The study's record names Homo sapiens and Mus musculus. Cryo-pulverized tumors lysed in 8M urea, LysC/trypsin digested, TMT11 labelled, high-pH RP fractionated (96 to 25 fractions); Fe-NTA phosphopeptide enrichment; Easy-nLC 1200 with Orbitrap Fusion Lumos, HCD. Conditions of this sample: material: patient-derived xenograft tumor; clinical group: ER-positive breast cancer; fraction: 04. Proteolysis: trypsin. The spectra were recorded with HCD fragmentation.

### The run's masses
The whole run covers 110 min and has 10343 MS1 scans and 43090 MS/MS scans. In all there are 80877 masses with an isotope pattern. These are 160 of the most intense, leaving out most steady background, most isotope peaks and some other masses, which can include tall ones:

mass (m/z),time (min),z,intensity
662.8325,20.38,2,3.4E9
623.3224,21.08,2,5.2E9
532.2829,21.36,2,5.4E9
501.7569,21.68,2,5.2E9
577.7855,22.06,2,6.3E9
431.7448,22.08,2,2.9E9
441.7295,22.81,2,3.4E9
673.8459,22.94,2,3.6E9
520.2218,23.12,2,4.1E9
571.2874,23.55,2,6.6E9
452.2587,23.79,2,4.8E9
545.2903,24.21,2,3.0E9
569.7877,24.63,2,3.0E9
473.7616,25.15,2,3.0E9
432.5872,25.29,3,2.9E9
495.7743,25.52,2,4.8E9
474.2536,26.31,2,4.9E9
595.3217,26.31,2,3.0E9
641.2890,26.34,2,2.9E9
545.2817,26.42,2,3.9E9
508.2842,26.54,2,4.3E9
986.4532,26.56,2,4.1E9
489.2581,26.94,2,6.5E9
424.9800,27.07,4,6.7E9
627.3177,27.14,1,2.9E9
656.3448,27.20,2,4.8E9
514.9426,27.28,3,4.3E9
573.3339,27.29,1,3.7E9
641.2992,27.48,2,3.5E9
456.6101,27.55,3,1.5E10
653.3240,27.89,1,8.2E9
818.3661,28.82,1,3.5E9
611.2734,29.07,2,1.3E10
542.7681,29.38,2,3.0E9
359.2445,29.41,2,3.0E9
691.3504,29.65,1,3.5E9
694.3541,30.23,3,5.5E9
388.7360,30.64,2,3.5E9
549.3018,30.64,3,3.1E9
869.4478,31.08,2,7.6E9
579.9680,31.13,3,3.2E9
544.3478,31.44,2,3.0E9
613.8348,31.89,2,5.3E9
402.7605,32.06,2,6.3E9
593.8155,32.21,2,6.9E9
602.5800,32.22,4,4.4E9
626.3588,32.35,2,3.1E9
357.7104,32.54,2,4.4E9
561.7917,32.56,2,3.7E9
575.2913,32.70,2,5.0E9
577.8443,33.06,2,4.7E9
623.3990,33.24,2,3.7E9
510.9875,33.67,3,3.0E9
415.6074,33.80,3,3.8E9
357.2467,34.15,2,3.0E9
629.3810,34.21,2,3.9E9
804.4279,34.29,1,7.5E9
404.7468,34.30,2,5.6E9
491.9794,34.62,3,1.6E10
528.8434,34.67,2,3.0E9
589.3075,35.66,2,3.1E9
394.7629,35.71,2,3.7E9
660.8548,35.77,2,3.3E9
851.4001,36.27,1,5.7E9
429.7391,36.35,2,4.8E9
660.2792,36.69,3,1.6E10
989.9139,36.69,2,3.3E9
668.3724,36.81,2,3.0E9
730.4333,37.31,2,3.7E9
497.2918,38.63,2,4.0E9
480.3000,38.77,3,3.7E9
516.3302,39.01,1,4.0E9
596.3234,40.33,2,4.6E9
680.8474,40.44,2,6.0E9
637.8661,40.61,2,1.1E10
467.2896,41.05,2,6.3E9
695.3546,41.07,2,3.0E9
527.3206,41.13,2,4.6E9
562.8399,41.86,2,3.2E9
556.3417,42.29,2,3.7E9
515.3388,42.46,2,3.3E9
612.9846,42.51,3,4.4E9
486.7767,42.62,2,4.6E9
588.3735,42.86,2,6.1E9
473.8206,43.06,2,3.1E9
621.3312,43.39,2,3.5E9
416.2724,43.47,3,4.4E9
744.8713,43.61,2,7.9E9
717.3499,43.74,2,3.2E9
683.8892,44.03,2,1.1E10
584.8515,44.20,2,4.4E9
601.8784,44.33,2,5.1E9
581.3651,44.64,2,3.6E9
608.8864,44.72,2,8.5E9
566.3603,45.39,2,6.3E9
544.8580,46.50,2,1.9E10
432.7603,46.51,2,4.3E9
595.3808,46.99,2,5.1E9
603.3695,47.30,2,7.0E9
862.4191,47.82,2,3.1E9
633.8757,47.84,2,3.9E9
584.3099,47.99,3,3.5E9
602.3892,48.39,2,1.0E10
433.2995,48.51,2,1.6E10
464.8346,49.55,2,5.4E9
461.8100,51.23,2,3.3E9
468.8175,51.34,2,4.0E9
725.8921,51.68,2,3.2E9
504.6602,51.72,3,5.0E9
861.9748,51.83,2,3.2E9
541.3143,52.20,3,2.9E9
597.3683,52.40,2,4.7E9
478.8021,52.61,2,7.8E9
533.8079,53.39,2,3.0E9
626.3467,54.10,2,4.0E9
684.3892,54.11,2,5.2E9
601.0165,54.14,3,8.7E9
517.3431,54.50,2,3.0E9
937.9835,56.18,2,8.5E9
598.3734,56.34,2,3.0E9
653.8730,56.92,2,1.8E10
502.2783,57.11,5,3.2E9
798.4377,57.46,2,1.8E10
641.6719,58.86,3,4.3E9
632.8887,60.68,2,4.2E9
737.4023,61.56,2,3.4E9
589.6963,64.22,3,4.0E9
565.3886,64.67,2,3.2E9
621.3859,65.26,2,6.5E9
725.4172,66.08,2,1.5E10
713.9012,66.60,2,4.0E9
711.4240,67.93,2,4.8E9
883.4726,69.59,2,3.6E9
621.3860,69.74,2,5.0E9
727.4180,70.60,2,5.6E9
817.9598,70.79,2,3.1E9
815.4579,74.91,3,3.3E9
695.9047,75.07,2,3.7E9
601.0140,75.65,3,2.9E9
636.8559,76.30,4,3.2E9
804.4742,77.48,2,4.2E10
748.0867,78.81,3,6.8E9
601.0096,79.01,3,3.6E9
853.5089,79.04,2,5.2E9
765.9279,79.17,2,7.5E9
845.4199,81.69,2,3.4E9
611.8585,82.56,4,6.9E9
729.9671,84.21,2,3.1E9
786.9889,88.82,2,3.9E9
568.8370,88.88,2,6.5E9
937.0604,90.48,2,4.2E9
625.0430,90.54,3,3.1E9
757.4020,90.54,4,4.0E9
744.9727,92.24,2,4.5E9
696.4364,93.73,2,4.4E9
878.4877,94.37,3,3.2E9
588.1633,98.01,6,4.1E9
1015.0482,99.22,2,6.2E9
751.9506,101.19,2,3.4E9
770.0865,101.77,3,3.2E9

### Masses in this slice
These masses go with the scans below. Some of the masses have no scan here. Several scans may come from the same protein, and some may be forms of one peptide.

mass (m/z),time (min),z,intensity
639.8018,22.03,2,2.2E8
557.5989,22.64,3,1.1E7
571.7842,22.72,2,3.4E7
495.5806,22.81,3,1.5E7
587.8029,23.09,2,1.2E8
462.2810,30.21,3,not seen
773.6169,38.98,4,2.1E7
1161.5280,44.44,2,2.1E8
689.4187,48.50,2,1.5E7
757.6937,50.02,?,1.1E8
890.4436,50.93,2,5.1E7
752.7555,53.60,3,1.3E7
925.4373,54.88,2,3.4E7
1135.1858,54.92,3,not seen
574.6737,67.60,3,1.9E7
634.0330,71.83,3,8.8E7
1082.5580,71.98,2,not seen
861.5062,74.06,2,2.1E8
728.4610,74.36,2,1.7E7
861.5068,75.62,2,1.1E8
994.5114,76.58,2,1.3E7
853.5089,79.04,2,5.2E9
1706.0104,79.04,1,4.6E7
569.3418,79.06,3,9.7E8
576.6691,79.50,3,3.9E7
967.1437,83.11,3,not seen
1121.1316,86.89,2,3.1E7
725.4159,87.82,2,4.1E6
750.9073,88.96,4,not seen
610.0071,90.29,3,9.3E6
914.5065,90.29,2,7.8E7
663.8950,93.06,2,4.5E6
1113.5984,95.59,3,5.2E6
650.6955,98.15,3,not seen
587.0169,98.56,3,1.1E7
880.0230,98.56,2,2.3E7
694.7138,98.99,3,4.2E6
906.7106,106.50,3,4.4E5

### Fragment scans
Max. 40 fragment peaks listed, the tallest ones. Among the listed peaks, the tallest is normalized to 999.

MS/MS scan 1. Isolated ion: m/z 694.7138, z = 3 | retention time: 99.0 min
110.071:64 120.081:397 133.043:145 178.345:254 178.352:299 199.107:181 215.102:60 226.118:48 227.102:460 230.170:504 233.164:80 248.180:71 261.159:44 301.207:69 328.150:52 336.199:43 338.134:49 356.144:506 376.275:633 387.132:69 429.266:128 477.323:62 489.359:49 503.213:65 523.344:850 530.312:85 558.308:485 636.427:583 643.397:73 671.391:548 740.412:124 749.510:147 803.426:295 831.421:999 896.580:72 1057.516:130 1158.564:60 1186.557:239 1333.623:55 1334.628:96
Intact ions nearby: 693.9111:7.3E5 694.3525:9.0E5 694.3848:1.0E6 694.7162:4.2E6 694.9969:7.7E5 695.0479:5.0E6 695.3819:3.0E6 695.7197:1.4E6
Marked peaks: 120.08 -> Imm-F, 133.04 -> Imm-C(cam), 199.11 -> int(PE-CO), 227.10 -> int(PE), 230.17 -> whole tag, 233.16 -> int(FI-CO), 261.16 -> int(FI), 301.21 -> b1, 338.13 -> int(PEE-H2O), 356.14 -> int(PEE), 376.28 -> y1, 387.13 -> int(C(cam)PE), 429.27 -> b2, 503.21 -> int(PEEF), 523.34 -> y2, 530.31 -> a3, 558.31 -> b3, 636.43 -> y3, 643.40 -> a4, 671.39 -> b4, 749.51 -> y4, 803.43 -> a5, 831.42 -> b5, 896.58 -> y5, 1057.52 -> b7, 1158.56 -> a8, 1186.56 -> b8, 1333.62 -> b9
Likeliest peptide: (tmt)-AQELC(cam)PEEFILFK(tmt)
ID confidence: very high, 99%
Source protein: Probable ATP-dependent RNA helicase DDX60-like (DDX60L, Q5H9U9, Homo sapiens)

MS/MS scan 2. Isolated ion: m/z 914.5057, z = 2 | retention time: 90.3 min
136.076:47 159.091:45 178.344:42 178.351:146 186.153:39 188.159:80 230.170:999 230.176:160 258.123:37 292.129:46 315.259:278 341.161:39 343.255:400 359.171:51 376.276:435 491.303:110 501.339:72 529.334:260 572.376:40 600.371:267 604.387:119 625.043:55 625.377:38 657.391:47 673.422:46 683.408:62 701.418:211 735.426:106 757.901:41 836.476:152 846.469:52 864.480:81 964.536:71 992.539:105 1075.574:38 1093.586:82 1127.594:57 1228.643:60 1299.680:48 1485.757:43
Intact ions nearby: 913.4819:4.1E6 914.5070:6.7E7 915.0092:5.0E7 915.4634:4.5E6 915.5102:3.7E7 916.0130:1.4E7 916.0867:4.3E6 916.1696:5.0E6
Marked peaks: 136.08 -> Imm-Y, 159.09 -> Imm-W, 230.17 -> whole tag, 258.12 -> int(WA), 292.13 -> int(YQ), 315.26 -> a1, 341.16 -> int(WAT-H2O), 343.26 -> b1, 359.17 -> int(WAT), 376.28 -> y1, 491.30 -> y2, 501.34 -> a2, 529.33 -> b2, 572.38 -> a3, 600.37 -> b3, 604.39 -> y3, 673.42 -> a4, 683.41 -> b4-H2O, 701.42 -> b4, 735.43 -> y4, 836.48 -> y5, 846.47 -> b5-H2O, 864.48 -> b5, 964.54 -> y6, 992.54 -> b6, 1075.57 -> b7-H2O, 1093.59 -> b7, 1127.59 -> y7, 1228.64 -> y8, 1299.68 -> y9, 1485.76 -> y10
Likeliest peptide: (tmt)-IWATYQTMLDK(tmt)
ID confidence: very high, 99%
Source protein: Collagen alpha-1(XVIII) chain (Col18a1, P39061, Mus musculus)

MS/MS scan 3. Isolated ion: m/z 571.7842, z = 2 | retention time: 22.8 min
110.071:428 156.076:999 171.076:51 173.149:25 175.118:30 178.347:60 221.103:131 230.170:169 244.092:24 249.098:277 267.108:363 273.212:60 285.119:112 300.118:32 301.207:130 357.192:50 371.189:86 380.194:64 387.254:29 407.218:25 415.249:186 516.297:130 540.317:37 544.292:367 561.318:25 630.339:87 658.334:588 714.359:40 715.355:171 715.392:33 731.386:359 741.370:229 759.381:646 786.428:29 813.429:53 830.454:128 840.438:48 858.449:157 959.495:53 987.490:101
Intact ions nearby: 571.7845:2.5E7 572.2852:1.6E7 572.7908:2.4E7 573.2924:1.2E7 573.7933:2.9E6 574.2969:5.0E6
Marked peaks: none made
Likeliest peptide: no peptide assigned

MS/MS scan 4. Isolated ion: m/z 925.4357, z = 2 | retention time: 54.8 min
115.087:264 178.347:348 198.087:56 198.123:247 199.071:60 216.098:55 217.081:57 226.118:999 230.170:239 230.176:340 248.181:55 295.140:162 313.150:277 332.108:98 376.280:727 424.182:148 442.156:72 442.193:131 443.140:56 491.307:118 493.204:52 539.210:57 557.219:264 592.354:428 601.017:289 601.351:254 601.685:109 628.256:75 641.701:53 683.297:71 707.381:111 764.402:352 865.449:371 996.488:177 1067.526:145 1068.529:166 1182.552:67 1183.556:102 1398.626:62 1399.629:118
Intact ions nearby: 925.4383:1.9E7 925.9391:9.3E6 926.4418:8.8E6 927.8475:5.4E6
Marked peaks: 230.17 -> whole tag, 295.14 -> int(PQS-H2O), 313.15 -> int(PQS), 332.11 -> int(SED), 376.28 -> y1, 442.19 -> int(PQSE), 491.31 -> y2, 557.22 -> int(PQSED), 592.35 -> y3, 628.26 -> int(PQSEDA), 707.38 -> y4, 764.40 -> y5, 865.45 -> y6, 996.49 -> y7, 1067.53 -> y8, 1068.53 -> y8+i, 1182.55 -> y9, 1398.63 -> y11
Likeliest peptide: (ac)-ALPQSEDAMTGDTDK(tmt)
ID confidence: very high, 99%
Source protein: a variant or close relative of Ankyrin-3 (ANK3, Q12955, Homo sapiens)

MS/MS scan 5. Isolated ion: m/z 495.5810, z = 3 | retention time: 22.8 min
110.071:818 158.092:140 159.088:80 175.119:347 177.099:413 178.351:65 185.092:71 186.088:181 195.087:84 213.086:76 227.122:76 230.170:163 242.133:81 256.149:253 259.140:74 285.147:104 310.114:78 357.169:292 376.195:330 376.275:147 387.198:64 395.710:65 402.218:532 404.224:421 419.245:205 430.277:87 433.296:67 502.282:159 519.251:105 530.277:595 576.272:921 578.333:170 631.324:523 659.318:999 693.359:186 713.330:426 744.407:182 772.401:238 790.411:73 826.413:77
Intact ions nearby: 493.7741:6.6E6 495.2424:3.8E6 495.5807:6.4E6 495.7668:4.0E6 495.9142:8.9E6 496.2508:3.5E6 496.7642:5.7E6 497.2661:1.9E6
Marked peaks: 110.07 -> Imm-H, 158.09 -> y1-NH3, 175.12 -> y1, 195.09 -> int(HG), 230.17 -> whole tag, 259.14 -> y2-NH3, 310.11 -> int(HGD), 357.17 -> y6(2+), 387.20 -> y3-NH3, 402.22 -> b2, 404.22 -> y3, 502.28 -> a3, 519.25 -> y4, 530.28 -> b3, 576.27 -> y5, 631.32 -> a4, 659.32 -> b4, 713.33 -> y6, 744.41 -> a5, 772.40 -> b5, 826.41 -> y7
Likeliest peptide: (tmt)-GDQELHGDQTR
ID confidence: very high, 99%
Source protein: Cell adhesion molecule 3 (Cadm3, Q99N28, Mus musculus)

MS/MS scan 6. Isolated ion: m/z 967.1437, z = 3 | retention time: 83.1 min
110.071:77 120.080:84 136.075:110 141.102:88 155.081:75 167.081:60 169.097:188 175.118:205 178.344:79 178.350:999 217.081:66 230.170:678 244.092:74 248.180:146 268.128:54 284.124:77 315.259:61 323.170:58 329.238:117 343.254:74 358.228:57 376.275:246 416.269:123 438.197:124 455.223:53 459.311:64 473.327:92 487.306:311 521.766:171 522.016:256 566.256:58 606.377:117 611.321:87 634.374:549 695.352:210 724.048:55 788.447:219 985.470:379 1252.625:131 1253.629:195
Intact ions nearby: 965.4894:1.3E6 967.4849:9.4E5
Marked peaks: 120.08 -> Imm-F, 136.08 -> Imm-Y, 175.12 -> y1, 230.17 -> whole tag, 284.12 -> int(PAD), 323.17 -> int(PGPA), 329.24 -> b1, 416.27 -> b2, 438.20 -> int(PGPAD), 459.31 -> a3, 487.31 -> b3, 566.26 -> int(PGPADQ), 606.38 -> a4, 634.37 -> b4, 788.45 -> b6, 985.47 -> y8, 1252.63 -> y11, 1253.63 -> y11+i
Likeliest peptide: (tmt)-VSAFPGPADQMTDTPAVPSTFYSQR
ID confidence: high, 90%
Source protein: Centrosome-associated protein ALMS1 (ALMS1, Q8TCU4, Homo sapiens)

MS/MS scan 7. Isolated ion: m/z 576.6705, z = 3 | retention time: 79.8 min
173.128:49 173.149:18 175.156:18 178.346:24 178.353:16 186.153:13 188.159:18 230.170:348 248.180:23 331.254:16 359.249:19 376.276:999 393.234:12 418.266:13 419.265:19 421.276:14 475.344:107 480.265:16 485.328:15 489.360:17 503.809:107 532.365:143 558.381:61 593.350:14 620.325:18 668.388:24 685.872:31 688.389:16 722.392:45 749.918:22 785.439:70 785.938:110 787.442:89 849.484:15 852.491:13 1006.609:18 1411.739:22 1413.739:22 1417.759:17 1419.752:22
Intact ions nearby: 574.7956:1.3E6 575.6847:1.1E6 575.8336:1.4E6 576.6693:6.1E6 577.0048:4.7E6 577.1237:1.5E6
Marked peaks: none made
Likeliest peptide: none found

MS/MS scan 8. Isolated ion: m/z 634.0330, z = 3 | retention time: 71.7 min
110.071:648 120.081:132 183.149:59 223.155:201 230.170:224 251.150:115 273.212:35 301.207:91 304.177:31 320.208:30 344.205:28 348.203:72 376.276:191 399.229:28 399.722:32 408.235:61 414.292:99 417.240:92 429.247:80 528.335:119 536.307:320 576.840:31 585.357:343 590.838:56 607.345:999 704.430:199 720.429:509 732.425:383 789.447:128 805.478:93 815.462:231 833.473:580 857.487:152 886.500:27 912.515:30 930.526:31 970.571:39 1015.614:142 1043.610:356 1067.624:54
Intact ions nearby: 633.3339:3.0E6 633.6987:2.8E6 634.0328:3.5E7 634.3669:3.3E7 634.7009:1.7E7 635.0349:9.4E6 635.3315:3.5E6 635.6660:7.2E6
Marked peaks: 110.07 -> Imm-H, 120.08 -> Imm-F, 223.16 -> int(LH-CO), 230.17 -> whole tag, 251.15 -> int(LH), 273.21 -> a1, 301.21 -> b1, 304.18 -> y3(2+), 348.20 -> int(PLH), 376.28 -> y1, 414.29 -> b2, 429.25 -> y5(2+), 528.34 -> b3, 536.31 -> y2, 585.36 -> b4, 590.84 -> b9(2+), 607.35 -> y3, 704.43 -> a5, 720.43 -> y4, 732.43 -> b5, 805.48 -> a6, 815.46 -> b6-H2O, 833.47 -> b6, 857.49 -> y5, 912.52 -> b7-H2O, 930.53 -> b7, 970.57 -> y6, 1015.61 -> a8, 1043.61 -> b8, 1067.62 -> y7
Likeliest peptide: (tmt)-ALNGFTPLHIAC(cam)K(tmt)
ID confidence: very high, 99%
Source protein: Ankyrin-3 (ANK3, Q12955, Homo sapiens) (or a close relative)

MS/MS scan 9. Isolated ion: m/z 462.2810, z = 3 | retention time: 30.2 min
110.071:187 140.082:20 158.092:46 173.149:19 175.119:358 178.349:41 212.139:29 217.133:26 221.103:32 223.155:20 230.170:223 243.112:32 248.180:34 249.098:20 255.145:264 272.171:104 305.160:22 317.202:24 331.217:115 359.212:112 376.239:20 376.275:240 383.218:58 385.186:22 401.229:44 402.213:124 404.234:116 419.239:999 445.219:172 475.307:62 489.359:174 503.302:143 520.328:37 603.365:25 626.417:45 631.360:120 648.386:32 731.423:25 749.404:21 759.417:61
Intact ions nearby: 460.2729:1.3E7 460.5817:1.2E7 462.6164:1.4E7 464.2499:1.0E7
Marked peaks: 110.07 -> Imm-H, 230.17 -> whole tag, 317.20 -> b1, 376.24 -> a2, 376.28 -> y1, 404.23 -> b2, 475.31 -> a3, 489.36 -> y2, 503.30 -> b3, 603.37 -> a4, 626.42 -> y3, 631.36 -> b4, 731.42 -> a5, 759.42 -> b5
Likeliest peptide: (tmt)-SSVQQHLK(tmt)
ID confidence: very high, 99%
Source protein: DBIRD complex subunit ZNF326 (ZNF326, Q5BKZ1, Homo sapiens)

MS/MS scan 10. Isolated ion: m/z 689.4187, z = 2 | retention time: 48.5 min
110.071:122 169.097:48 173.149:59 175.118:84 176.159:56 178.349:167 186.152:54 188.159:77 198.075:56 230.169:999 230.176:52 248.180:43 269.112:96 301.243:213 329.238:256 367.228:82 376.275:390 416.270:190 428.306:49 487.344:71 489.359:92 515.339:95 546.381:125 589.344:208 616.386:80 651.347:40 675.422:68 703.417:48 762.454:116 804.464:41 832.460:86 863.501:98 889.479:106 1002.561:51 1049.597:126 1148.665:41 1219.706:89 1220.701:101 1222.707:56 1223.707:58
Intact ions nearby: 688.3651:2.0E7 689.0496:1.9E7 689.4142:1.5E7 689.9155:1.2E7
Marked peaks: 230.17 -> whole tag, 301.24 -> a1, 329.24 -> b1, 376.28 -> y1, 416.27 -> b2, 487.34 -> a3, 489.36 -> y2, 515.34 -> b3, 546.38 -> y3, 616.39 -> b4, 675.42 -> y4, 703.42 -> b5, 762.45 -> y5, 804.46 -> a6, 832.46 -> b6, 863.50 -> y6, 889.48 -> b7, 1002.56 -> b8, 1049.60 -> y8
Likeliest peptide: (tmt)-VSVTSEGIK(tmt)
ID confidence: very high, 99%
Source protein: Protein AMN1 homolog (AMN1, Q8IY45, Homo sapiens)

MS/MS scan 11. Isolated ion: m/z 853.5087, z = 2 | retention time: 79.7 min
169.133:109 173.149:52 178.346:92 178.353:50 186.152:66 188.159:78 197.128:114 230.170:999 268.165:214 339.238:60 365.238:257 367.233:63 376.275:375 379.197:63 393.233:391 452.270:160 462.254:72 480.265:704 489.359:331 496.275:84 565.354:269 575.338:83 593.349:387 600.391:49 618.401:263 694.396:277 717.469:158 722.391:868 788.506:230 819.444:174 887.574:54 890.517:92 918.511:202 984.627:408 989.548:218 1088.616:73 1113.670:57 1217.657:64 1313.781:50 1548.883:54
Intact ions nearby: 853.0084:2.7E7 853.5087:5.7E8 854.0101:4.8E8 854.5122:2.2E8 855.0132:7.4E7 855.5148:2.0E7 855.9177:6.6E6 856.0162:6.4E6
Marked peaks: 169.13 -> int(PV-CO), 197.13 -> int(PV), 230.17 -> whole tag, 268.17 -> int(PVA), 365.24 -> a1, 367.23 -> int(PVAV), 376.28 -> y1, 393.23 -> b1, 452.27 -> a2, 462.25 -> b2-H2O, 480.27 -> b2, 489.36 -> y2, 496.28 -> int(PVAVE), 565.35 -> a3, 575.34 -> b3-H2O, 593.35 -> b3, 600.39 -> y3-H2O, 618.40 -> y3, 694.40 -> a4, 717.47 -> y4, 722.39 -> b4, 788.51 -> y5, 819.44 -> b5, 887.57 -> y6, 890.52 -> a6, 918.51 -> b6, 984.63 -> y7, 989.55 -> b7, 1088.62 -> b8, 1113.67 -> y8, 1217.66 -> b9, 1313.78 -> y10
Likeliest peptide: (tmt)-YSLEPVAVELK(tmt)
ID confidence: very high, 99%
Source protein: Phosphoglycerate kinase 1 (PGK1, P00558, Homo sapiens)

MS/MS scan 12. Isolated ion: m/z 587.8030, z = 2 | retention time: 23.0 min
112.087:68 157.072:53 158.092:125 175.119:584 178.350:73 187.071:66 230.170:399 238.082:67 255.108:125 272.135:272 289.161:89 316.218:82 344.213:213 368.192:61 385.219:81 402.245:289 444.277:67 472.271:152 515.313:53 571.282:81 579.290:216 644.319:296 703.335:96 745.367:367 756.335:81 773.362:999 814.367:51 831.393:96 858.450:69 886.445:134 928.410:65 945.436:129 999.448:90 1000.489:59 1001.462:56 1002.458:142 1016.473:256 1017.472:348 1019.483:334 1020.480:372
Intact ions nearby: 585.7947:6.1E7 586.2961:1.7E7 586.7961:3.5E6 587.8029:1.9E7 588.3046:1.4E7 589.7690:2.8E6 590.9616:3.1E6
Marked peaks: 112.09 -> Imm-R-NH3, 158.09 -> y1-NH3, 175.12 -> y1, 187.07 -> int(GE), 230.17 -> whole tag, 272.14 -> y2-NH3, 289.16 -> y2, 316.22 -> a1, 344.21 -> b1, 385.22 -> y3-NH3, 402.25 -> y3, 444.28 -> a2, 472.27 -> b2, 571.28 -> y5-NH3, 579.29 -> p-NH3(2+), 644.32 -> b4, 703.34 -> y6, 745.37 -> a5, 756.34 -> b5-NH3, 773.36 -> b5, 814.37 -> y7-NH3, 831.39 -> y7, 858.45 -> a6, 886.45 -> b6, 1000.49 -> b7
Likeliest peptide: (tmt)-NQDGEINR
ID confidence: very high, 99%
Source protein: RING finger protein 214 (RNF214, Q8ND24, Homo sapiens)

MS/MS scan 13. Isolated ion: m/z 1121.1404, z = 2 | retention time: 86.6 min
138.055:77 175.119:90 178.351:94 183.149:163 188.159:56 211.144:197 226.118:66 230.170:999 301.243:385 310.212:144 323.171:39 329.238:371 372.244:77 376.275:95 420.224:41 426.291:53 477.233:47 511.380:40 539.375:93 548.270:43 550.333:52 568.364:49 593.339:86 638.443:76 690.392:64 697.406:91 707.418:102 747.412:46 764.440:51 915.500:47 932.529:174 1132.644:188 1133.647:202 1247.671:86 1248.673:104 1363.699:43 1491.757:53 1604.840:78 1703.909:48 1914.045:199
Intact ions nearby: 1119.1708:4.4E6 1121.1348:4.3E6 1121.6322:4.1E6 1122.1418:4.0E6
Marked peaks: 175.12 -> y1, 226.12 -> int(PAG), 230.17 -> whole tag, 301.24 -> a1, 310.21 -> int(PIV), 323.17 -> int(PPQ), 329.24 -> b1, 420.22 -> int(PPPQ), 426.29 -> b2, 511.38 -> a3, 539.38 -> b3, 593.34 -> y5-NH3, 638.44 -> b4, 690.39 -> y6-NH3, 707.42 -> y6, 747.41 -> y7-NH3, 764.44 -> y7, 915.50 -> y9-NH3, 932.53 -> y9, 1132.64 -> y11, 1133.65 -> y11+i, 1247.67 -> y12, 1248.67 -> y12+i
Likeliest peptide: (tmt)-VPIVIQDDSLPAGPPPQIR
ID confidence: very high, 99%
Source protein: SUZ RNA-binding domain-containing (SZRD1, Q7Z422, Homo sapiens)

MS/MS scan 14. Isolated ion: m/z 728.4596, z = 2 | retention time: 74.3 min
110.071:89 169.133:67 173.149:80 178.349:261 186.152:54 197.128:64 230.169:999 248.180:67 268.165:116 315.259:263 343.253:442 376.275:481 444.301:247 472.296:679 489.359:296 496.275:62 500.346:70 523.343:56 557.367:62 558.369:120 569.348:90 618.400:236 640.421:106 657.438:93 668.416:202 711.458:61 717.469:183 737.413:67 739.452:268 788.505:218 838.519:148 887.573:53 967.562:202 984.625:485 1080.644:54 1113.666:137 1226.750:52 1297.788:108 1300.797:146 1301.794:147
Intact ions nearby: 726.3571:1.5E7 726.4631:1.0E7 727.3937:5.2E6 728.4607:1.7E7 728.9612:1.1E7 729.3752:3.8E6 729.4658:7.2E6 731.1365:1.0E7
Compared with scan 11, this peptide measures about 250.10 Da lighter. Shared peaks include that scan's y1, y2, y3, y4, y5, y6, y7 and y8. Shifted by that mass: scan 11's b3 to 343.25 (b1 here), b4 to 472.30 (b2 here), b5 to 569.35 (b3 here), b6 to 668.42 (b4 here), b7 to 739.45 (b5 here).
Marked peaks: 169.13 -> int(PV-CO), 197.13 -> int(PV), 230.17 -> whole tag, 268.17 -> int(PVA), 315.26 -> a1, 343.25 -> b1, 376.28 -> y1, 444.30 -> a2, 472.30 -> b2, 489.36 -> y2, 496.28 -> int(PVAVE), 569.35 -> b3, 618.40 -> y3, 640.42 -> a4, 668.42 -> b4, 711.46 -> a5, 717.47 -> y4, 739.45 -> b5, 788.51 -> y5, 838.52 -> b6, 887.57 -> y6, 967.56 -> b7, 984.63 -> y7, 1080.64 -> b8, 1113.67 -> y8
Likeliest peptide: (tmt)-LEPVAVELK(tmt)
ID confidence: very high, 99%
Source protein: Phosphoglycerate kinase 1 (PGK1, P00558, Homo sapiens)

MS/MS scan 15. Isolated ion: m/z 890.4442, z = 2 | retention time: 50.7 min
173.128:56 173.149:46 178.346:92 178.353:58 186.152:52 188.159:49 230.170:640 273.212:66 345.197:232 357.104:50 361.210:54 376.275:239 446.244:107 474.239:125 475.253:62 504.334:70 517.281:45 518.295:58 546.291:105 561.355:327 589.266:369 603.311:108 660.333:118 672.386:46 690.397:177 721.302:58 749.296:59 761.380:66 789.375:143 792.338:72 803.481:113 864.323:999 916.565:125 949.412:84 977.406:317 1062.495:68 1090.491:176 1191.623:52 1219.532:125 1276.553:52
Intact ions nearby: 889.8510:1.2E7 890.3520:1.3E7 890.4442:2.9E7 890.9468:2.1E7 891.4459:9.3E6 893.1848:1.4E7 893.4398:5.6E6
Marked peaks: 230.17 -> whole tag, 345.20 -> b1, 376.28 -> y1, 446.24 -> a2, 474.24 -> b2, 504.33 -> y2, 561.36 -> y3, 589.27 -> b3, 672.39 -> y4-H2O, 690.40 -> y4, 721.30 -> a4, 749.30 -> b4, 803.48 -> y5, 864.32 -> b5, 916.57 -> y6, 949.41 -> a6, 977.41 -> b6, 1062.50 -> a7, 1090.49 -> b7, 1191.62 -> y8, 1219.53 -> b8, 1276.55 -> b9
Likeliest peptide: (tmt)-DEDC(cam)DLLEGQK(tmt)
ID confidence: very high, 99%
Source protein: Protein odr-4 homolog (ODR4, Q5SWX8, Homo sapiens)

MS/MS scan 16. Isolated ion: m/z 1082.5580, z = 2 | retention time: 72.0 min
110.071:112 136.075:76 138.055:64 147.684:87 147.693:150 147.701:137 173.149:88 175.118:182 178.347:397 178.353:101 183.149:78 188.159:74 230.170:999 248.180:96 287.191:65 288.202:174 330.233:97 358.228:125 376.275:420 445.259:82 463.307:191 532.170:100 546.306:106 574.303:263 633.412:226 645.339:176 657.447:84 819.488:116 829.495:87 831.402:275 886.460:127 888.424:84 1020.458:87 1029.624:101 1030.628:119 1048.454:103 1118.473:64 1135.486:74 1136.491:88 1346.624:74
Marked peaks: none made
Likeliest peptide: unknown

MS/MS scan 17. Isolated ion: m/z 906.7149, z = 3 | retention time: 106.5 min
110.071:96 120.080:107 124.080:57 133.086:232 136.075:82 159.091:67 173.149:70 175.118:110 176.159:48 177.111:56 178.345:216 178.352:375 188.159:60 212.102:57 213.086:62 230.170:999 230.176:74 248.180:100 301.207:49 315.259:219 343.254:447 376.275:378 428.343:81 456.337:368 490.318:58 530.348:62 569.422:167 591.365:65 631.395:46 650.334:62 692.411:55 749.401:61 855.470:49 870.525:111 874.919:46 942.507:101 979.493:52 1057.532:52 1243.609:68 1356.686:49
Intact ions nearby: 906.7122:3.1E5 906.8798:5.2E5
Marked peaks: none made
Likeliest peptide: no confident match

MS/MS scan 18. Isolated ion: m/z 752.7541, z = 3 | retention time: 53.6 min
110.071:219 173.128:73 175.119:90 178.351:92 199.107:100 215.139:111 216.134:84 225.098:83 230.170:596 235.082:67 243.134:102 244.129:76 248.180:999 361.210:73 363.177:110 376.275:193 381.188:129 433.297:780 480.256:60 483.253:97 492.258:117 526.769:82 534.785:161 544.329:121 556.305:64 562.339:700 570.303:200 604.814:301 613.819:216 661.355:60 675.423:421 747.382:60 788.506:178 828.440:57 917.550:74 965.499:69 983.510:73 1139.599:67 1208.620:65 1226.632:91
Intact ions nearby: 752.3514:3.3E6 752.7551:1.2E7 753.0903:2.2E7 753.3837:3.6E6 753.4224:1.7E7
Marked peaks: 110.07 -> Imm-H, 215.14 -> int(LE-CO), 230.17 -> whole tag, 243.13 -> int(LE), 363.18 -> int(SH(cam)V-H2O), 376.28 -> y1, 381.19 -> int(SH(cam)V), 433.30 -> y2, 534.79 -> b9(2+), 544.33 -> y3-H2O, 562.34 -> y3, 570.30 -> b10(2+), 604.81 -> b11-H2O(2+), 613.82 -> b11(2+), 661.36 -> b12-H2O(2+), 675.42 -> y4, 788.51 -> y5, 917.55 -> y6, 1139.60 -> b10, 1208.62 -> b11-H2O, 1226.63 -> b11
Likeliest peptide: (tmt)-VSH(cam)VSTGGGASLELLEGK(tmt)
ID confidence: moderate, 65%
Source protein: Phosphoglycerate kinase 1 (PGK1, P00558, Homo sapiens) (or a close relative), if the peptide is right

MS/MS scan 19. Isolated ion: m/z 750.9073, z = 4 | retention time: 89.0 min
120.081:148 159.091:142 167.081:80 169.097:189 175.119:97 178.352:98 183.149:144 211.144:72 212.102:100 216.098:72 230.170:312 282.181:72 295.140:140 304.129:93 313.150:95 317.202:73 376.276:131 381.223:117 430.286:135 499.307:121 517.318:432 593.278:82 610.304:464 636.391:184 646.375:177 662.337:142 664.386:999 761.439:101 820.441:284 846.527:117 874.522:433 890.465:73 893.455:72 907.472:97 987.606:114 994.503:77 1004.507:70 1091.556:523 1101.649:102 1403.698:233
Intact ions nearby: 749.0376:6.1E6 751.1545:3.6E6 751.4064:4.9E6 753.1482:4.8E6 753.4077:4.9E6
Marked peaks: 120.08 -> Imm-F, 169.10 -> int(PA), 175.12 -> y1, 183.15 -> int(PI-CO), 211.14 -> int(PI), 212.10 -> int(NP), 216.10 -> int(SQ), 230.17 -> whole tag, 282.18 -> int(PAL), 295.14 -> int(SQP-H2O), 313.15 -> int(SQP), 317.20 -> b1, 430.29 -> b2, 499.31 -> b3-H2O, 517.32 -> b3, 593.28 -> y6-NH3, 610.30 -> y6, 636.39 -> a4, 646.38 -> b4-H2O, 664.39 -> b4, 761.44 -> b5, 820.44 -> y8, 846.53 -> a6, 874.52 -> b6, 893.46 -> y18-NH3(2+), 907.47 -> y9, 987.61 -> b7, 994.50 -> y10, 1091.56 -> y11, 1101.65 -> b8, 1403.70 -> y14
Likeliest peptide: (tmt)-SLSFPILNPALSQPSQPSSPLPGSHGR
ID confidence: very high, 99%
Source protein: RING finger protein 214 (RNF214, Q8ND24, Homo sapiens)

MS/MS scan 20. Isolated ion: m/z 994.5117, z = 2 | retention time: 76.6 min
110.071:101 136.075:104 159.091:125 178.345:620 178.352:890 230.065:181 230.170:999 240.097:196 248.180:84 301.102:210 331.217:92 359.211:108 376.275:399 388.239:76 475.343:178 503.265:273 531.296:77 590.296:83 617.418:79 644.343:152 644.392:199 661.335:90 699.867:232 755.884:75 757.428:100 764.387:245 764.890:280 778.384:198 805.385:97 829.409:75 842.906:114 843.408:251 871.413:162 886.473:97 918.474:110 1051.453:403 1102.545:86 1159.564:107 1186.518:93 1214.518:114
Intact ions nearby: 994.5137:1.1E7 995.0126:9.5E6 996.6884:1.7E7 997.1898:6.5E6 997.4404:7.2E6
Marked peaks: 136.08 -> Imm-Y, 159.09 -> Imm-W, 230.17 -> whole tag, 376.28 -> y1, 388.24 -> b2, 475.34 -> y2, 503.27 -> b3, 590.30 -> b4, 661.34 -> b5, 699.87 -> y10(2+), 805.39 -> b7, 842.91 -> y13-NH3(2+), 1051.45 -> b9, 1186.52 -> a10, 1214.52 -> b10
Likeliest peptide: (tmt)-GTDSASGMDYWIVK(tmt)
ID confidence: very high, 98%
Source protein: Dipeptidyl peptidase 1 (CTSC, P53634, Homo sapiens)

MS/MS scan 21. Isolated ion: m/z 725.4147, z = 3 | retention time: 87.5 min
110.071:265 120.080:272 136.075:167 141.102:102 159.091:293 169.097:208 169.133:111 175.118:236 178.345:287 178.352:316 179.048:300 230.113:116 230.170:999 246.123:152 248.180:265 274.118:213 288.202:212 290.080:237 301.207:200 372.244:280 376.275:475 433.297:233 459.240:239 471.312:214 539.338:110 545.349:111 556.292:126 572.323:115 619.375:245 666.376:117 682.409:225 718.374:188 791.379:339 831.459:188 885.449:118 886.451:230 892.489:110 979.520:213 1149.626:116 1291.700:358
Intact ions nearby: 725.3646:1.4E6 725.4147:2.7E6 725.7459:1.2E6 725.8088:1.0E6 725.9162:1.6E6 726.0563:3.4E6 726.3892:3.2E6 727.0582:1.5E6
Marked peaks: none made
Likeliest peptide: none found
Seems to contain ions of: (tmt)-AAVSC(cam)LWGK(tmt) (2+, m/z 725.41): 372.24 -> b2, 376.28 -> y1, 433.30 -> y2, 471.31 -> b3, 619.38 -> y3, 718.37 -> b5, 831.46 -> b6, 892.49 -> y5, 979.52 -> y6, 1149.63 -> y8

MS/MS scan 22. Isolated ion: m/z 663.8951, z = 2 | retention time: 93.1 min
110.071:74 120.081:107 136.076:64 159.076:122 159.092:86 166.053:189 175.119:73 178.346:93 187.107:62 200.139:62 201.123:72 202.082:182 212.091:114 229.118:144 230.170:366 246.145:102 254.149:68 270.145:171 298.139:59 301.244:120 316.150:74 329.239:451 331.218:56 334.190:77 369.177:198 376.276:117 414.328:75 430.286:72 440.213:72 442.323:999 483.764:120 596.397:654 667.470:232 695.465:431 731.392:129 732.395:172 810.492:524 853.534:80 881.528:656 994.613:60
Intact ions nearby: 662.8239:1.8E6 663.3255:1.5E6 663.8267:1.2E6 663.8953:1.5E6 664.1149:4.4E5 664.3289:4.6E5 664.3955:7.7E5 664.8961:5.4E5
Marked peaks: 201.12 -> int(LS), 202.08 -> int(SN), 229.12 -> y2-NH3, 230.17 -> whole tag, 246.15 -> y2, 254.15 -> int(PGV), 301.24 -> a1, 316.15 -> y3-NH3, 329.24 -> b1, 369.18 -> int(PGVD), 414.33 -> a2, 440.21 -> int(PGVDA), 442.32 -> b2, 596.40 -> b4, 667.47 -> a5, 695.47 -> b5, 731.39 -> y7, 810.49 -> b6, 853.53 -> a7, 881.53 -> b7, 994.61 -> b8
Likeliest peptide: (tmt)-VLPGVDALSNI
ID confidence: very high, 99%
Source protein: Phosphoglycerate kinase 1 (PGK1, P00558, Homo sapiens)

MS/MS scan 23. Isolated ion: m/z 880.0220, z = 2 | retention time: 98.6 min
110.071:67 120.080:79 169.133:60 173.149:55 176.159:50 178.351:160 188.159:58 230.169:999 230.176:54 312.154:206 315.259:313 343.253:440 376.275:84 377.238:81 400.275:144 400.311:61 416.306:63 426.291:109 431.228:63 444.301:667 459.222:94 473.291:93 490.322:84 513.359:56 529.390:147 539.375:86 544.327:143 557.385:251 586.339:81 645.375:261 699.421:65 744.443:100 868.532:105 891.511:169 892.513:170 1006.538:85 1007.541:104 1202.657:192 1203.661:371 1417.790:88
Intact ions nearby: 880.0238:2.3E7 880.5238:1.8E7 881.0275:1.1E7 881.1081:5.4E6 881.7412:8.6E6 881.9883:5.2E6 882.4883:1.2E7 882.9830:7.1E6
Marked peaks: 120.08 -> Imm-F, 230.17 -> whole tag, 312.15 -> int(PVD), 315.26 -> a1, 343.25 -> b1, 376.28 -> y1, 416.31 -> a2, 426.29 -> b2-H2O, 444.30 -> b2, 459.22 -> int(PVDF), 473.29 -> y2, 529.39 -> a3, 539.38 -> b3-H2O, 544.33 -> y3, 557.39 -> b3, 645.38 -> y4, 744.44 -> y5, 868.53 -> b6, 891.51 -> y6, 892.51 -> y6+i, 1006.54 -> y7, 1007.54 -> y7+i, 1202.66 -> y9
Likeliest peptide: (tmt)-ITLPVDFVTAD(-h2o)K(tmt)
ID confidence: high, 90%
Source protein: Phosphoglycerate kinase 1 (PGK1, P00558, Homo sapiens)

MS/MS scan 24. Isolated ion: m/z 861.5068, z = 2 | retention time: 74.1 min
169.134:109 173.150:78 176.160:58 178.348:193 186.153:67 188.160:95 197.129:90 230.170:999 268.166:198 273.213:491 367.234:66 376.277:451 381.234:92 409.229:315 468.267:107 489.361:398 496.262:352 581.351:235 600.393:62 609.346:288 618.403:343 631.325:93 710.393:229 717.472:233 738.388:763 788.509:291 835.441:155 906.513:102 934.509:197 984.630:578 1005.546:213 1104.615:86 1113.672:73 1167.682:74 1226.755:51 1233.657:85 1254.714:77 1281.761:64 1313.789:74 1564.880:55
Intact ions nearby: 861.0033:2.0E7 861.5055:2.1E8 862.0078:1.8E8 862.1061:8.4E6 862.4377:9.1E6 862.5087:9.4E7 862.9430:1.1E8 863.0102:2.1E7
Marked peaks: none made
Likeliest peptide: unassigned

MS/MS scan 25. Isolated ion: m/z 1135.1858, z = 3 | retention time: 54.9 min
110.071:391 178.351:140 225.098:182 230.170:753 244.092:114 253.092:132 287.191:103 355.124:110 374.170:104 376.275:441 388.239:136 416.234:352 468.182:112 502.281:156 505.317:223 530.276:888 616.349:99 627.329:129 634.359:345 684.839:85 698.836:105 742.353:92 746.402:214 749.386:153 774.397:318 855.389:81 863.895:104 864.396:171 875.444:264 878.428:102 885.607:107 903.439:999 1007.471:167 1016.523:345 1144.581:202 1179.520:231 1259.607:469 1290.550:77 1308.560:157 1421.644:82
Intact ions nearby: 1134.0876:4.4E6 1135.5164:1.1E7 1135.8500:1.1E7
Marked peaks: 110.07 -> Imm-H, 225.10 -> int(HS), 230.17 -> whole tag, 244.09 -> int(EN), 253.09 -> int(DH), 287.19 -> b1, 374.17 -> int(PFE), 376.28 -> y1, 388.24 -> a2, 416.23 -> b2, 468.18 -> int(QDHS), 502.28 -> a3, 505.32 -> y2, 530.28 -> b3, 616.35 -> y3-H2O, 627.33 -> b4, 634.36 -> y3, 698.84 -> b10(2+), 742.35 -> b11(2+), 746.40 -> a5, 749.39 -> y4, 774.40 -> b5, 855.39 -> b13-NH3(2+), 863.90 -> b13(2+), 864.40 -> b13(2+)+i, 875.44 -> a6, 878.43 -> y5, 903.44 -> b6, 1007.47 -> y6, 1016.52 -> b7, 1144.58 -> b8, 1179.52 -> y8, 1259.61 -> b9, 1290.55 -> y9-H2O, 1308.56 -> y9, 1421.64 -> y10
Likeliest peptide: (tmt)-GENPFEIQDHSQDQQIEGDEEDEEK(tmt)
ID confidence: very high, 99%
Source protein: DBIRD complex subunit ZNF326 (ZNF326, Q5BKZ1, Homo sapiens)

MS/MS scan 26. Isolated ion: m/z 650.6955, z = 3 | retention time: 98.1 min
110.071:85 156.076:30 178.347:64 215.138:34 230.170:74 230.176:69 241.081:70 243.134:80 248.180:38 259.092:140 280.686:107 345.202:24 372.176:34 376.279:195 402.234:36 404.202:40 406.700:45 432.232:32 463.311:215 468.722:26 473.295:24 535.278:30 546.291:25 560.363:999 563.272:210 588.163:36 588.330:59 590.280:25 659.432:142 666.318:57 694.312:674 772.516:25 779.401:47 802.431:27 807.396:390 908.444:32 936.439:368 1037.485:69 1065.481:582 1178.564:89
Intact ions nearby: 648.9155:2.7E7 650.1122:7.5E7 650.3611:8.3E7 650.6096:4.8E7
Marked peaks: 215.14 -> int(IE-CO), 230.17 -> whole tag, 241.08 -> int(EE-H2O), 243.13 -> int(IE), 259.09 -> int(EE), 280.69 -> y3(2+), 345.20 -> b1, 372.18 -> int(IEE), 376.28 -> y1, 432.23 -> b2, 463.31 -> y2, 535.28 -> a3, 560.36 -> y3, 563.27 -> b3, 659.43 -> y4, 666.32 -> a4, 694.31 -> b4, 772.52 -> y5, 779.40 -> a5, 807.40 -> b5, 908.44 -> a6, 936.44 -> b6, 1037.49 -> a7, 1065.48 -> b7, 1178.56 -> b8
Likeliest peptide: (tmt)-DSMMIEELLVPSK(tmt)
ID confidence: very high, 99%
Source protein: Ankyrin-3 (ANK3, Q12955, Homo sapiens)

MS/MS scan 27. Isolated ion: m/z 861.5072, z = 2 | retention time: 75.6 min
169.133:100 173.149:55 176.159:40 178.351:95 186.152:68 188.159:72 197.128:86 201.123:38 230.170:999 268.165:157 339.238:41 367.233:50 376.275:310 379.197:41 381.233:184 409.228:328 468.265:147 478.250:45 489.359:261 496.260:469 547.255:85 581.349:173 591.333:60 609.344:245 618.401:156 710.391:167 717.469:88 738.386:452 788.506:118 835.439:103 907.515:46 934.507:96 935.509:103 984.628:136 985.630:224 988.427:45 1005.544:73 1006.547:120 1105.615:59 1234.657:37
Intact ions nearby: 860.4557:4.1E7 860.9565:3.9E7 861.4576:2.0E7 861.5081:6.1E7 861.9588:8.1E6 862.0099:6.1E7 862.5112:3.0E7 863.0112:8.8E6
Marked peaks: none made
Likeliest peptide: no peptide assigned

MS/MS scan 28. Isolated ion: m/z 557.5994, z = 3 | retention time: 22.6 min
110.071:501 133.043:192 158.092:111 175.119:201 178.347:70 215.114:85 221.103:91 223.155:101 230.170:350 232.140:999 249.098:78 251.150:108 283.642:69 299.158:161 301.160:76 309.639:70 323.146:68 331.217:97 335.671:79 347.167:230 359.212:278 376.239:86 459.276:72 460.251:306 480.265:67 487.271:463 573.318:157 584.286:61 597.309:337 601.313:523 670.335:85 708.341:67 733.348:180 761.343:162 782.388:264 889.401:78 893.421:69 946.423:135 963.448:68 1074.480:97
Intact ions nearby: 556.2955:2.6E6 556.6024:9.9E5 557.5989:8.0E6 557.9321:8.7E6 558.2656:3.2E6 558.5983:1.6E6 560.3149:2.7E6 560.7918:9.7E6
Marked peaks: 110.07 -> Imm-H, 133.04 -> Imm-C(cam), 158.09 -> y1-NH3, 175.12 -> y1, 215.11 -> y2-NH3, 223.16 -> int(HL-CO), 230.17 -> whole tag, 232.14 -> y2, 251.15 -> int(HL), 299.16 -> y5(2+), 323.15 -> int(GQH), 331.22 -> a1, 347.17 -> y3, 359.21 -> b1, 459.28 -> a2, 460.25 -> y4, 487.27 -> b2, 573.32 -> a3, 584.29 -> b3-NH3, 597.31 -> y5, 601.31 -> b3, 708.34 -> y6-NH3, 733.35 -> a4, 761.34 -> b4, 782.39 -> y7, 889.40 -> b5, 893.42 -> y8-NH3, 946.42 -> b6, 1074.48 -> b7
Likeliest peptide: (tmt)-EQNC(cam)QGQHLDGR
ID confidence: very high, 99%
Source protein: Centrosome-associated protein ALMS1 (ALMS1, Q8TCU4, Homo sapiens)

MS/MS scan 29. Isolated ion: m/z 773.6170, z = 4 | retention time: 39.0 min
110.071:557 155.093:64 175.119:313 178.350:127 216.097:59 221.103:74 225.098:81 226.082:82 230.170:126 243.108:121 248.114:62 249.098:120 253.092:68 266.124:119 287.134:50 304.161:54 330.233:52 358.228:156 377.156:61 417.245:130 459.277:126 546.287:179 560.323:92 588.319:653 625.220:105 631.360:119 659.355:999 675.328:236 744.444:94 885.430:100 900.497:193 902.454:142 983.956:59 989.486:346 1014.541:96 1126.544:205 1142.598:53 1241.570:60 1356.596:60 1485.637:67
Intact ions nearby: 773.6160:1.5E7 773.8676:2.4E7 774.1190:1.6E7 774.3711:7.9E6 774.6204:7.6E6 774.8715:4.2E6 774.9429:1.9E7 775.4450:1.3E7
Marked peaks: 110.07 -> Imm-H, 175.12 -> y1, 216.10 -> int(SQ), 225.10 -> int(HS), 230.17 -> whole tag, 243.11 -> int(QN), 253.09 -> int(DH), 266.12 -> int(QH), 287.13 -> y2-NH3, 304.16 -> y2, 330.23 -> a1, 358.23 -> b1, 417.25 -> y3, 459.28 -> b2, 546.29 -> y4, 560.32 -> a3, 588.32 -> b3, 631.36 -> a4, 659.36 -> b4, 675.33 -> y5, 885.43 -> y7-NH3, 900.50 -> b6, 902.45 -> y7, 989.49 -> y8, 1014.54 -> b7, 1126.54 -> y9, 1142.60 -> b8, 1241.57 -> y10, 1356.60 -> y11, 1485.64 -> y12
Likeliest peptide: (tmt)-QTEALQNQAQHQEDDHSQVEELER
ID confidence: very high, 99%
Source protein: Pyridoxal-dependent decarboxylase domain-containing protein 1 (Pdxdc1, Q99K01, Mus musculus)

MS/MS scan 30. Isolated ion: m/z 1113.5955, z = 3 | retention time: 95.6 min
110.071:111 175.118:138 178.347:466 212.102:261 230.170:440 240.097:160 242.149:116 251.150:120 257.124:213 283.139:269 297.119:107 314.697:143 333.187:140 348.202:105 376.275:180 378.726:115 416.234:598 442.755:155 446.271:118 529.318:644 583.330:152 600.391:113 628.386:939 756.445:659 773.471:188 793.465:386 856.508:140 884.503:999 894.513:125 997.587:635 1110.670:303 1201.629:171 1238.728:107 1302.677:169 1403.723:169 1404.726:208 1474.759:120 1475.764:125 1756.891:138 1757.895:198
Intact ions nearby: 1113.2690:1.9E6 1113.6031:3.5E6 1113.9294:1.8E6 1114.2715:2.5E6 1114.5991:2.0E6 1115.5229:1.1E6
Marked peaks: 110.07 -> Imm-H, 175.12 -> y1, 212.10 -> int(PN), 230.17 -> whole tag, 242.15 -> int(QL), 251.15 -> int(LH), 257.12 -> int(QQ), 283.14 -> int(PNA), 333.19 -> y3, 348.20 -> int(PLH), 416.23 -> b2, 446.27 -> y4, 529.32 -> b3, 583.33 -> y5, 600.39 -> a4, 628.39 -> b4, 756.45 -> b5, 793.47 -> y7, 856.51 -> a6, 884.50 -> b6, 894.51 -> y8, 997.59 -> b7, 1110.67 -> b8, 1201.63 -> y11, 1238.73 -> b9, 1302.68 -> y12, 1403.72 -> y13, 1404.73 -> y13+i, 1474.76 -> y14, 1475.76 -> y14+i, 1756.89 -> y17, 1757.90 -> y17+i
Likeliest peptide: (tmt)-ADIVQQLLQQGASPNAATTSGYTPLHLSAR isolated at M+1
ID confidence: very high, 98%
Source protein: Ankyrin-3 (ANK3, Q12955, Homo sapiens)

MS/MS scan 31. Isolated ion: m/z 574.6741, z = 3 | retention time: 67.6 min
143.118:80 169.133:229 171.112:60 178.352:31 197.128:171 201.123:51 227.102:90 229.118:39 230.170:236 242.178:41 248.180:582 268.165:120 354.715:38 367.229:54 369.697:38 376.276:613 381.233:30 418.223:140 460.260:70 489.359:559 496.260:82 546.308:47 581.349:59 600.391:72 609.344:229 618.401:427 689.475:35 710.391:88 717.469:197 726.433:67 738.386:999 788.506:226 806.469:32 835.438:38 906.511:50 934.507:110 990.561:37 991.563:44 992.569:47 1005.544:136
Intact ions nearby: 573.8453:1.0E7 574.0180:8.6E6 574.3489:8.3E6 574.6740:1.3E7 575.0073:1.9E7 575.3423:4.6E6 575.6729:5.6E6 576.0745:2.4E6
Marked peaks: none made
Likeliest peptide: not identified

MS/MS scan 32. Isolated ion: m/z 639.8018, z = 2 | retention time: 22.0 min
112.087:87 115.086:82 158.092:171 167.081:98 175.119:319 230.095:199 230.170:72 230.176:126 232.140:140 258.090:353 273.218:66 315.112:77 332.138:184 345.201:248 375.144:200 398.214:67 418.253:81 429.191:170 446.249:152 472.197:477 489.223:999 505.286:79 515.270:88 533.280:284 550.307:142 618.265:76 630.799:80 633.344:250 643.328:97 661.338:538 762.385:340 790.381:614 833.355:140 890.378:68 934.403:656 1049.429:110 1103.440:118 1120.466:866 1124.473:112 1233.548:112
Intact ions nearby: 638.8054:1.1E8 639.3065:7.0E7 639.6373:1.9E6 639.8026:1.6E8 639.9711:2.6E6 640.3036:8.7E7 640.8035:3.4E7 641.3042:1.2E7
Marked peaks: 112.09 -> Imm-R-NH3, 158.09 -> y1-NH3, 175.12 -> y1, 230.10 -> int(PC(cam)-CO), 230.17 -> whole tag, 232.14 -> y2, 258.09 -> int(PC(cam)), 315.11 -> int(PC(cam)G), 375.14 -> y3-NH3, 418.25 -> a2, 446.25 -> b2, 472.20 -> y4-NH3, 489.22 -> y4, 505.29 -> a3, 515.27 -> b3-H2O, 533.28 -> b3, 618.27 -> y5, 630.80 -> p-H2O(2+), 633.34 -> a4, 643.33 -> b4-H2O, 661.34 -> b4, 762.39 -> a5, 790.38 -> b5, 833.36 -> y7, 934.40 -> y8
Likeliest peptide: (tmt)-DTSQEPC(cam)GR
ID confidence: very high, 99%
Source protein: Ankyrin-3 (ANK3, Q12955, Homo sapiens)

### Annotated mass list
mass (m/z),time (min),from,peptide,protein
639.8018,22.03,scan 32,(tmt)-DTSQEPC(cam)GR,ANK3
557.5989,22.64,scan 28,(tmt)-EQNC(cam)QGQHLDGR,ALMS1
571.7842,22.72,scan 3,unknown,-
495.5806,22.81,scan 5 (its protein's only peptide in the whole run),(tmt)-GDQELHGDQTR,Cadm3 (rests on one peptide)
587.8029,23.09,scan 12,(tmt)-NQDGEINR,RNF214
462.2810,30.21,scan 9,(tmt)-SSVQQHLK(tmt),ZNF326
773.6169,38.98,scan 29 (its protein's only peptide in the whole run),(tmt)-QTEALQNQAQHQEDDHSQVEELER,Pdxdc1 (rests on one peptide)
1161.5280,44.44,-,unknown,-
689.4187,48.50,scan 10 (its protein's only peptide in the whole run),(tmt)-VSVTSEGIK(tmt),AMN1 (rests on one peptide)
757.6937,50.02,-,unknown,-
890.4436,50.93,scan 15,(tmt)-DEDC(cam)DLLEGQK(tmt),ODR4
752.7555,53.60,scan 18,(tmt)-VSH(cam)VSTGGGASLELLEGK(tmt) (uncertain),"PGK1 (or a close relative), if the peptide is right"
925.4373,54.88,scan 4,(ac)-ALPQSEDAMTGDTDK(tmt),a variant or close relative of ANK3
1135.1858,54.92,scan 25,(tmt)-GENPFEIQDHSQDQQIEGDEEDEEK(tmt),ZNF326
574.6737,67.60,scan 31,unknown,-
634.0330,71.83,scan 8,(tmt)-ALNGFTPLHIAC(cam)K(tmt),ANK3 (or a close relative)
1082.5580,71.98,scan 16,unknown,-
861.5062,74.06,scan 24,unknown,-
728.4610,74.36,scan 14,(tmt)-LEPVAVELK(tmt),PGK1
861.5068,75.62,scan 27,unknown,-
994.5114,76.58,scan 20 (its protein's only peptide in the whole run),(tmt)-GTDSASGMDYWIVK(tmt),CTSC (rests on one peptide)
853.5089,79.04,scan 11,(tmt)-YSLEPVAVELK(tmt),PGK1
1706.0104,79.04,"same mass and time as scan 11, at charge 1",(tmt)-YSLEPVAVELK(tmt),PGK1
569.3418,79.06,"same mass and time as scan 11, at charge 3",(tmt)-YSLEPVAVELK(tmt),PGK1
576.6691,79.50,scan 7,unknown,-
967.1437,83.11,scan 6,(tmt)-VSAFPGPADQMTDTPAVPSTFYSQR,ALMS1
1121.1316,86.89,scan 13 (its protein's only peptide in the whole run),(tmt)-VPIVIQDDSLPAGPPPQIR,SZRD1 (rests on one peptide)
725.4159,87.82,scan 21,unknown,-
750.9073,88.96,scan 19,(tmt)-SLSFPILNPALSQPSQPSSPLPGSHGR,RNF214
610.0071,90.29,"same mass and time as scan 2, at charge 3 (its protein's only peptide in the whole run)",(tmt)-IWATYQTMLDK(tmt),Col18a1 (rests on one peptide)
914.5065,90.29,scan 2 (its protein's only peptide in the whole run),(tmt)-IWATYQTMLDK(tmt),Col18a1 (rests on one peptide)
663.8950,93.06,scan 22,(tmt)-VLPGVDALSNI,PGK1
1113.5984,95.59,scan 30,(tmt)-ADIVQQLLQQGASPNAATTSGYTPLHLSAR isolated at M+1,ANK3
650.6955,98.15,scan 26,(tmt)-DSMMIEELLVPSK(tmt),ANK3
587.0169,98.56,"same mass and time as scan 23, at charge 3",(tmt)-ITLPVDFVTAD(-h2o)K(tmt),PGK1
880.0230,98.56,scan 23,(tmt)-ITLPVDFVTAD(-h2o)K(tmt),PGK1
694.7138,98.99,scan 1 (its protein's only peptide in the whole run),(tmt)-AQELC(cam)PEEFILFK(tmt),DDX60L (rests on one peptide)
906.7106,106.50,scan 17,unknown,-

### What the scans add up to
- Scans 4, 8, 26, 30 and 32: 5 peptides of Ankyrin-3 (ANK3, Q12955, Homo sapiens) or of its close relatives.
- Scans 6 and 28: 2 peptides of Centrosome-associated protein ALMS1 (ALMS1, Q8TCU4, Homo sapiens). These scans cover residues 1076-1100 and 4003-4014 of its 4168 residues.
- Scans 9 and 25: 2 peptides of DBIRD complex subunit ZNF326 (ZNF326, Q5BKZ1, Homo sapiens). These scans cover residues 419-426 and 468-492 of its 582 residues.
- Scans 11, 14, 22 and 23: 4 peptides of Phosphoglycerate kinase 1 (PGK1, P00558, Homo sapiens). These scans cover residues 76-86, 280-291 and 407-417 of its 417 residues. Scan 18 may belong here too.
- Scans 12 and 19: 2 peptides of RING finger protein 214 (RNF214, Q8ND24, Homo sapiens). These scans cover residues 332-339 and 483-509 of its 703 residues.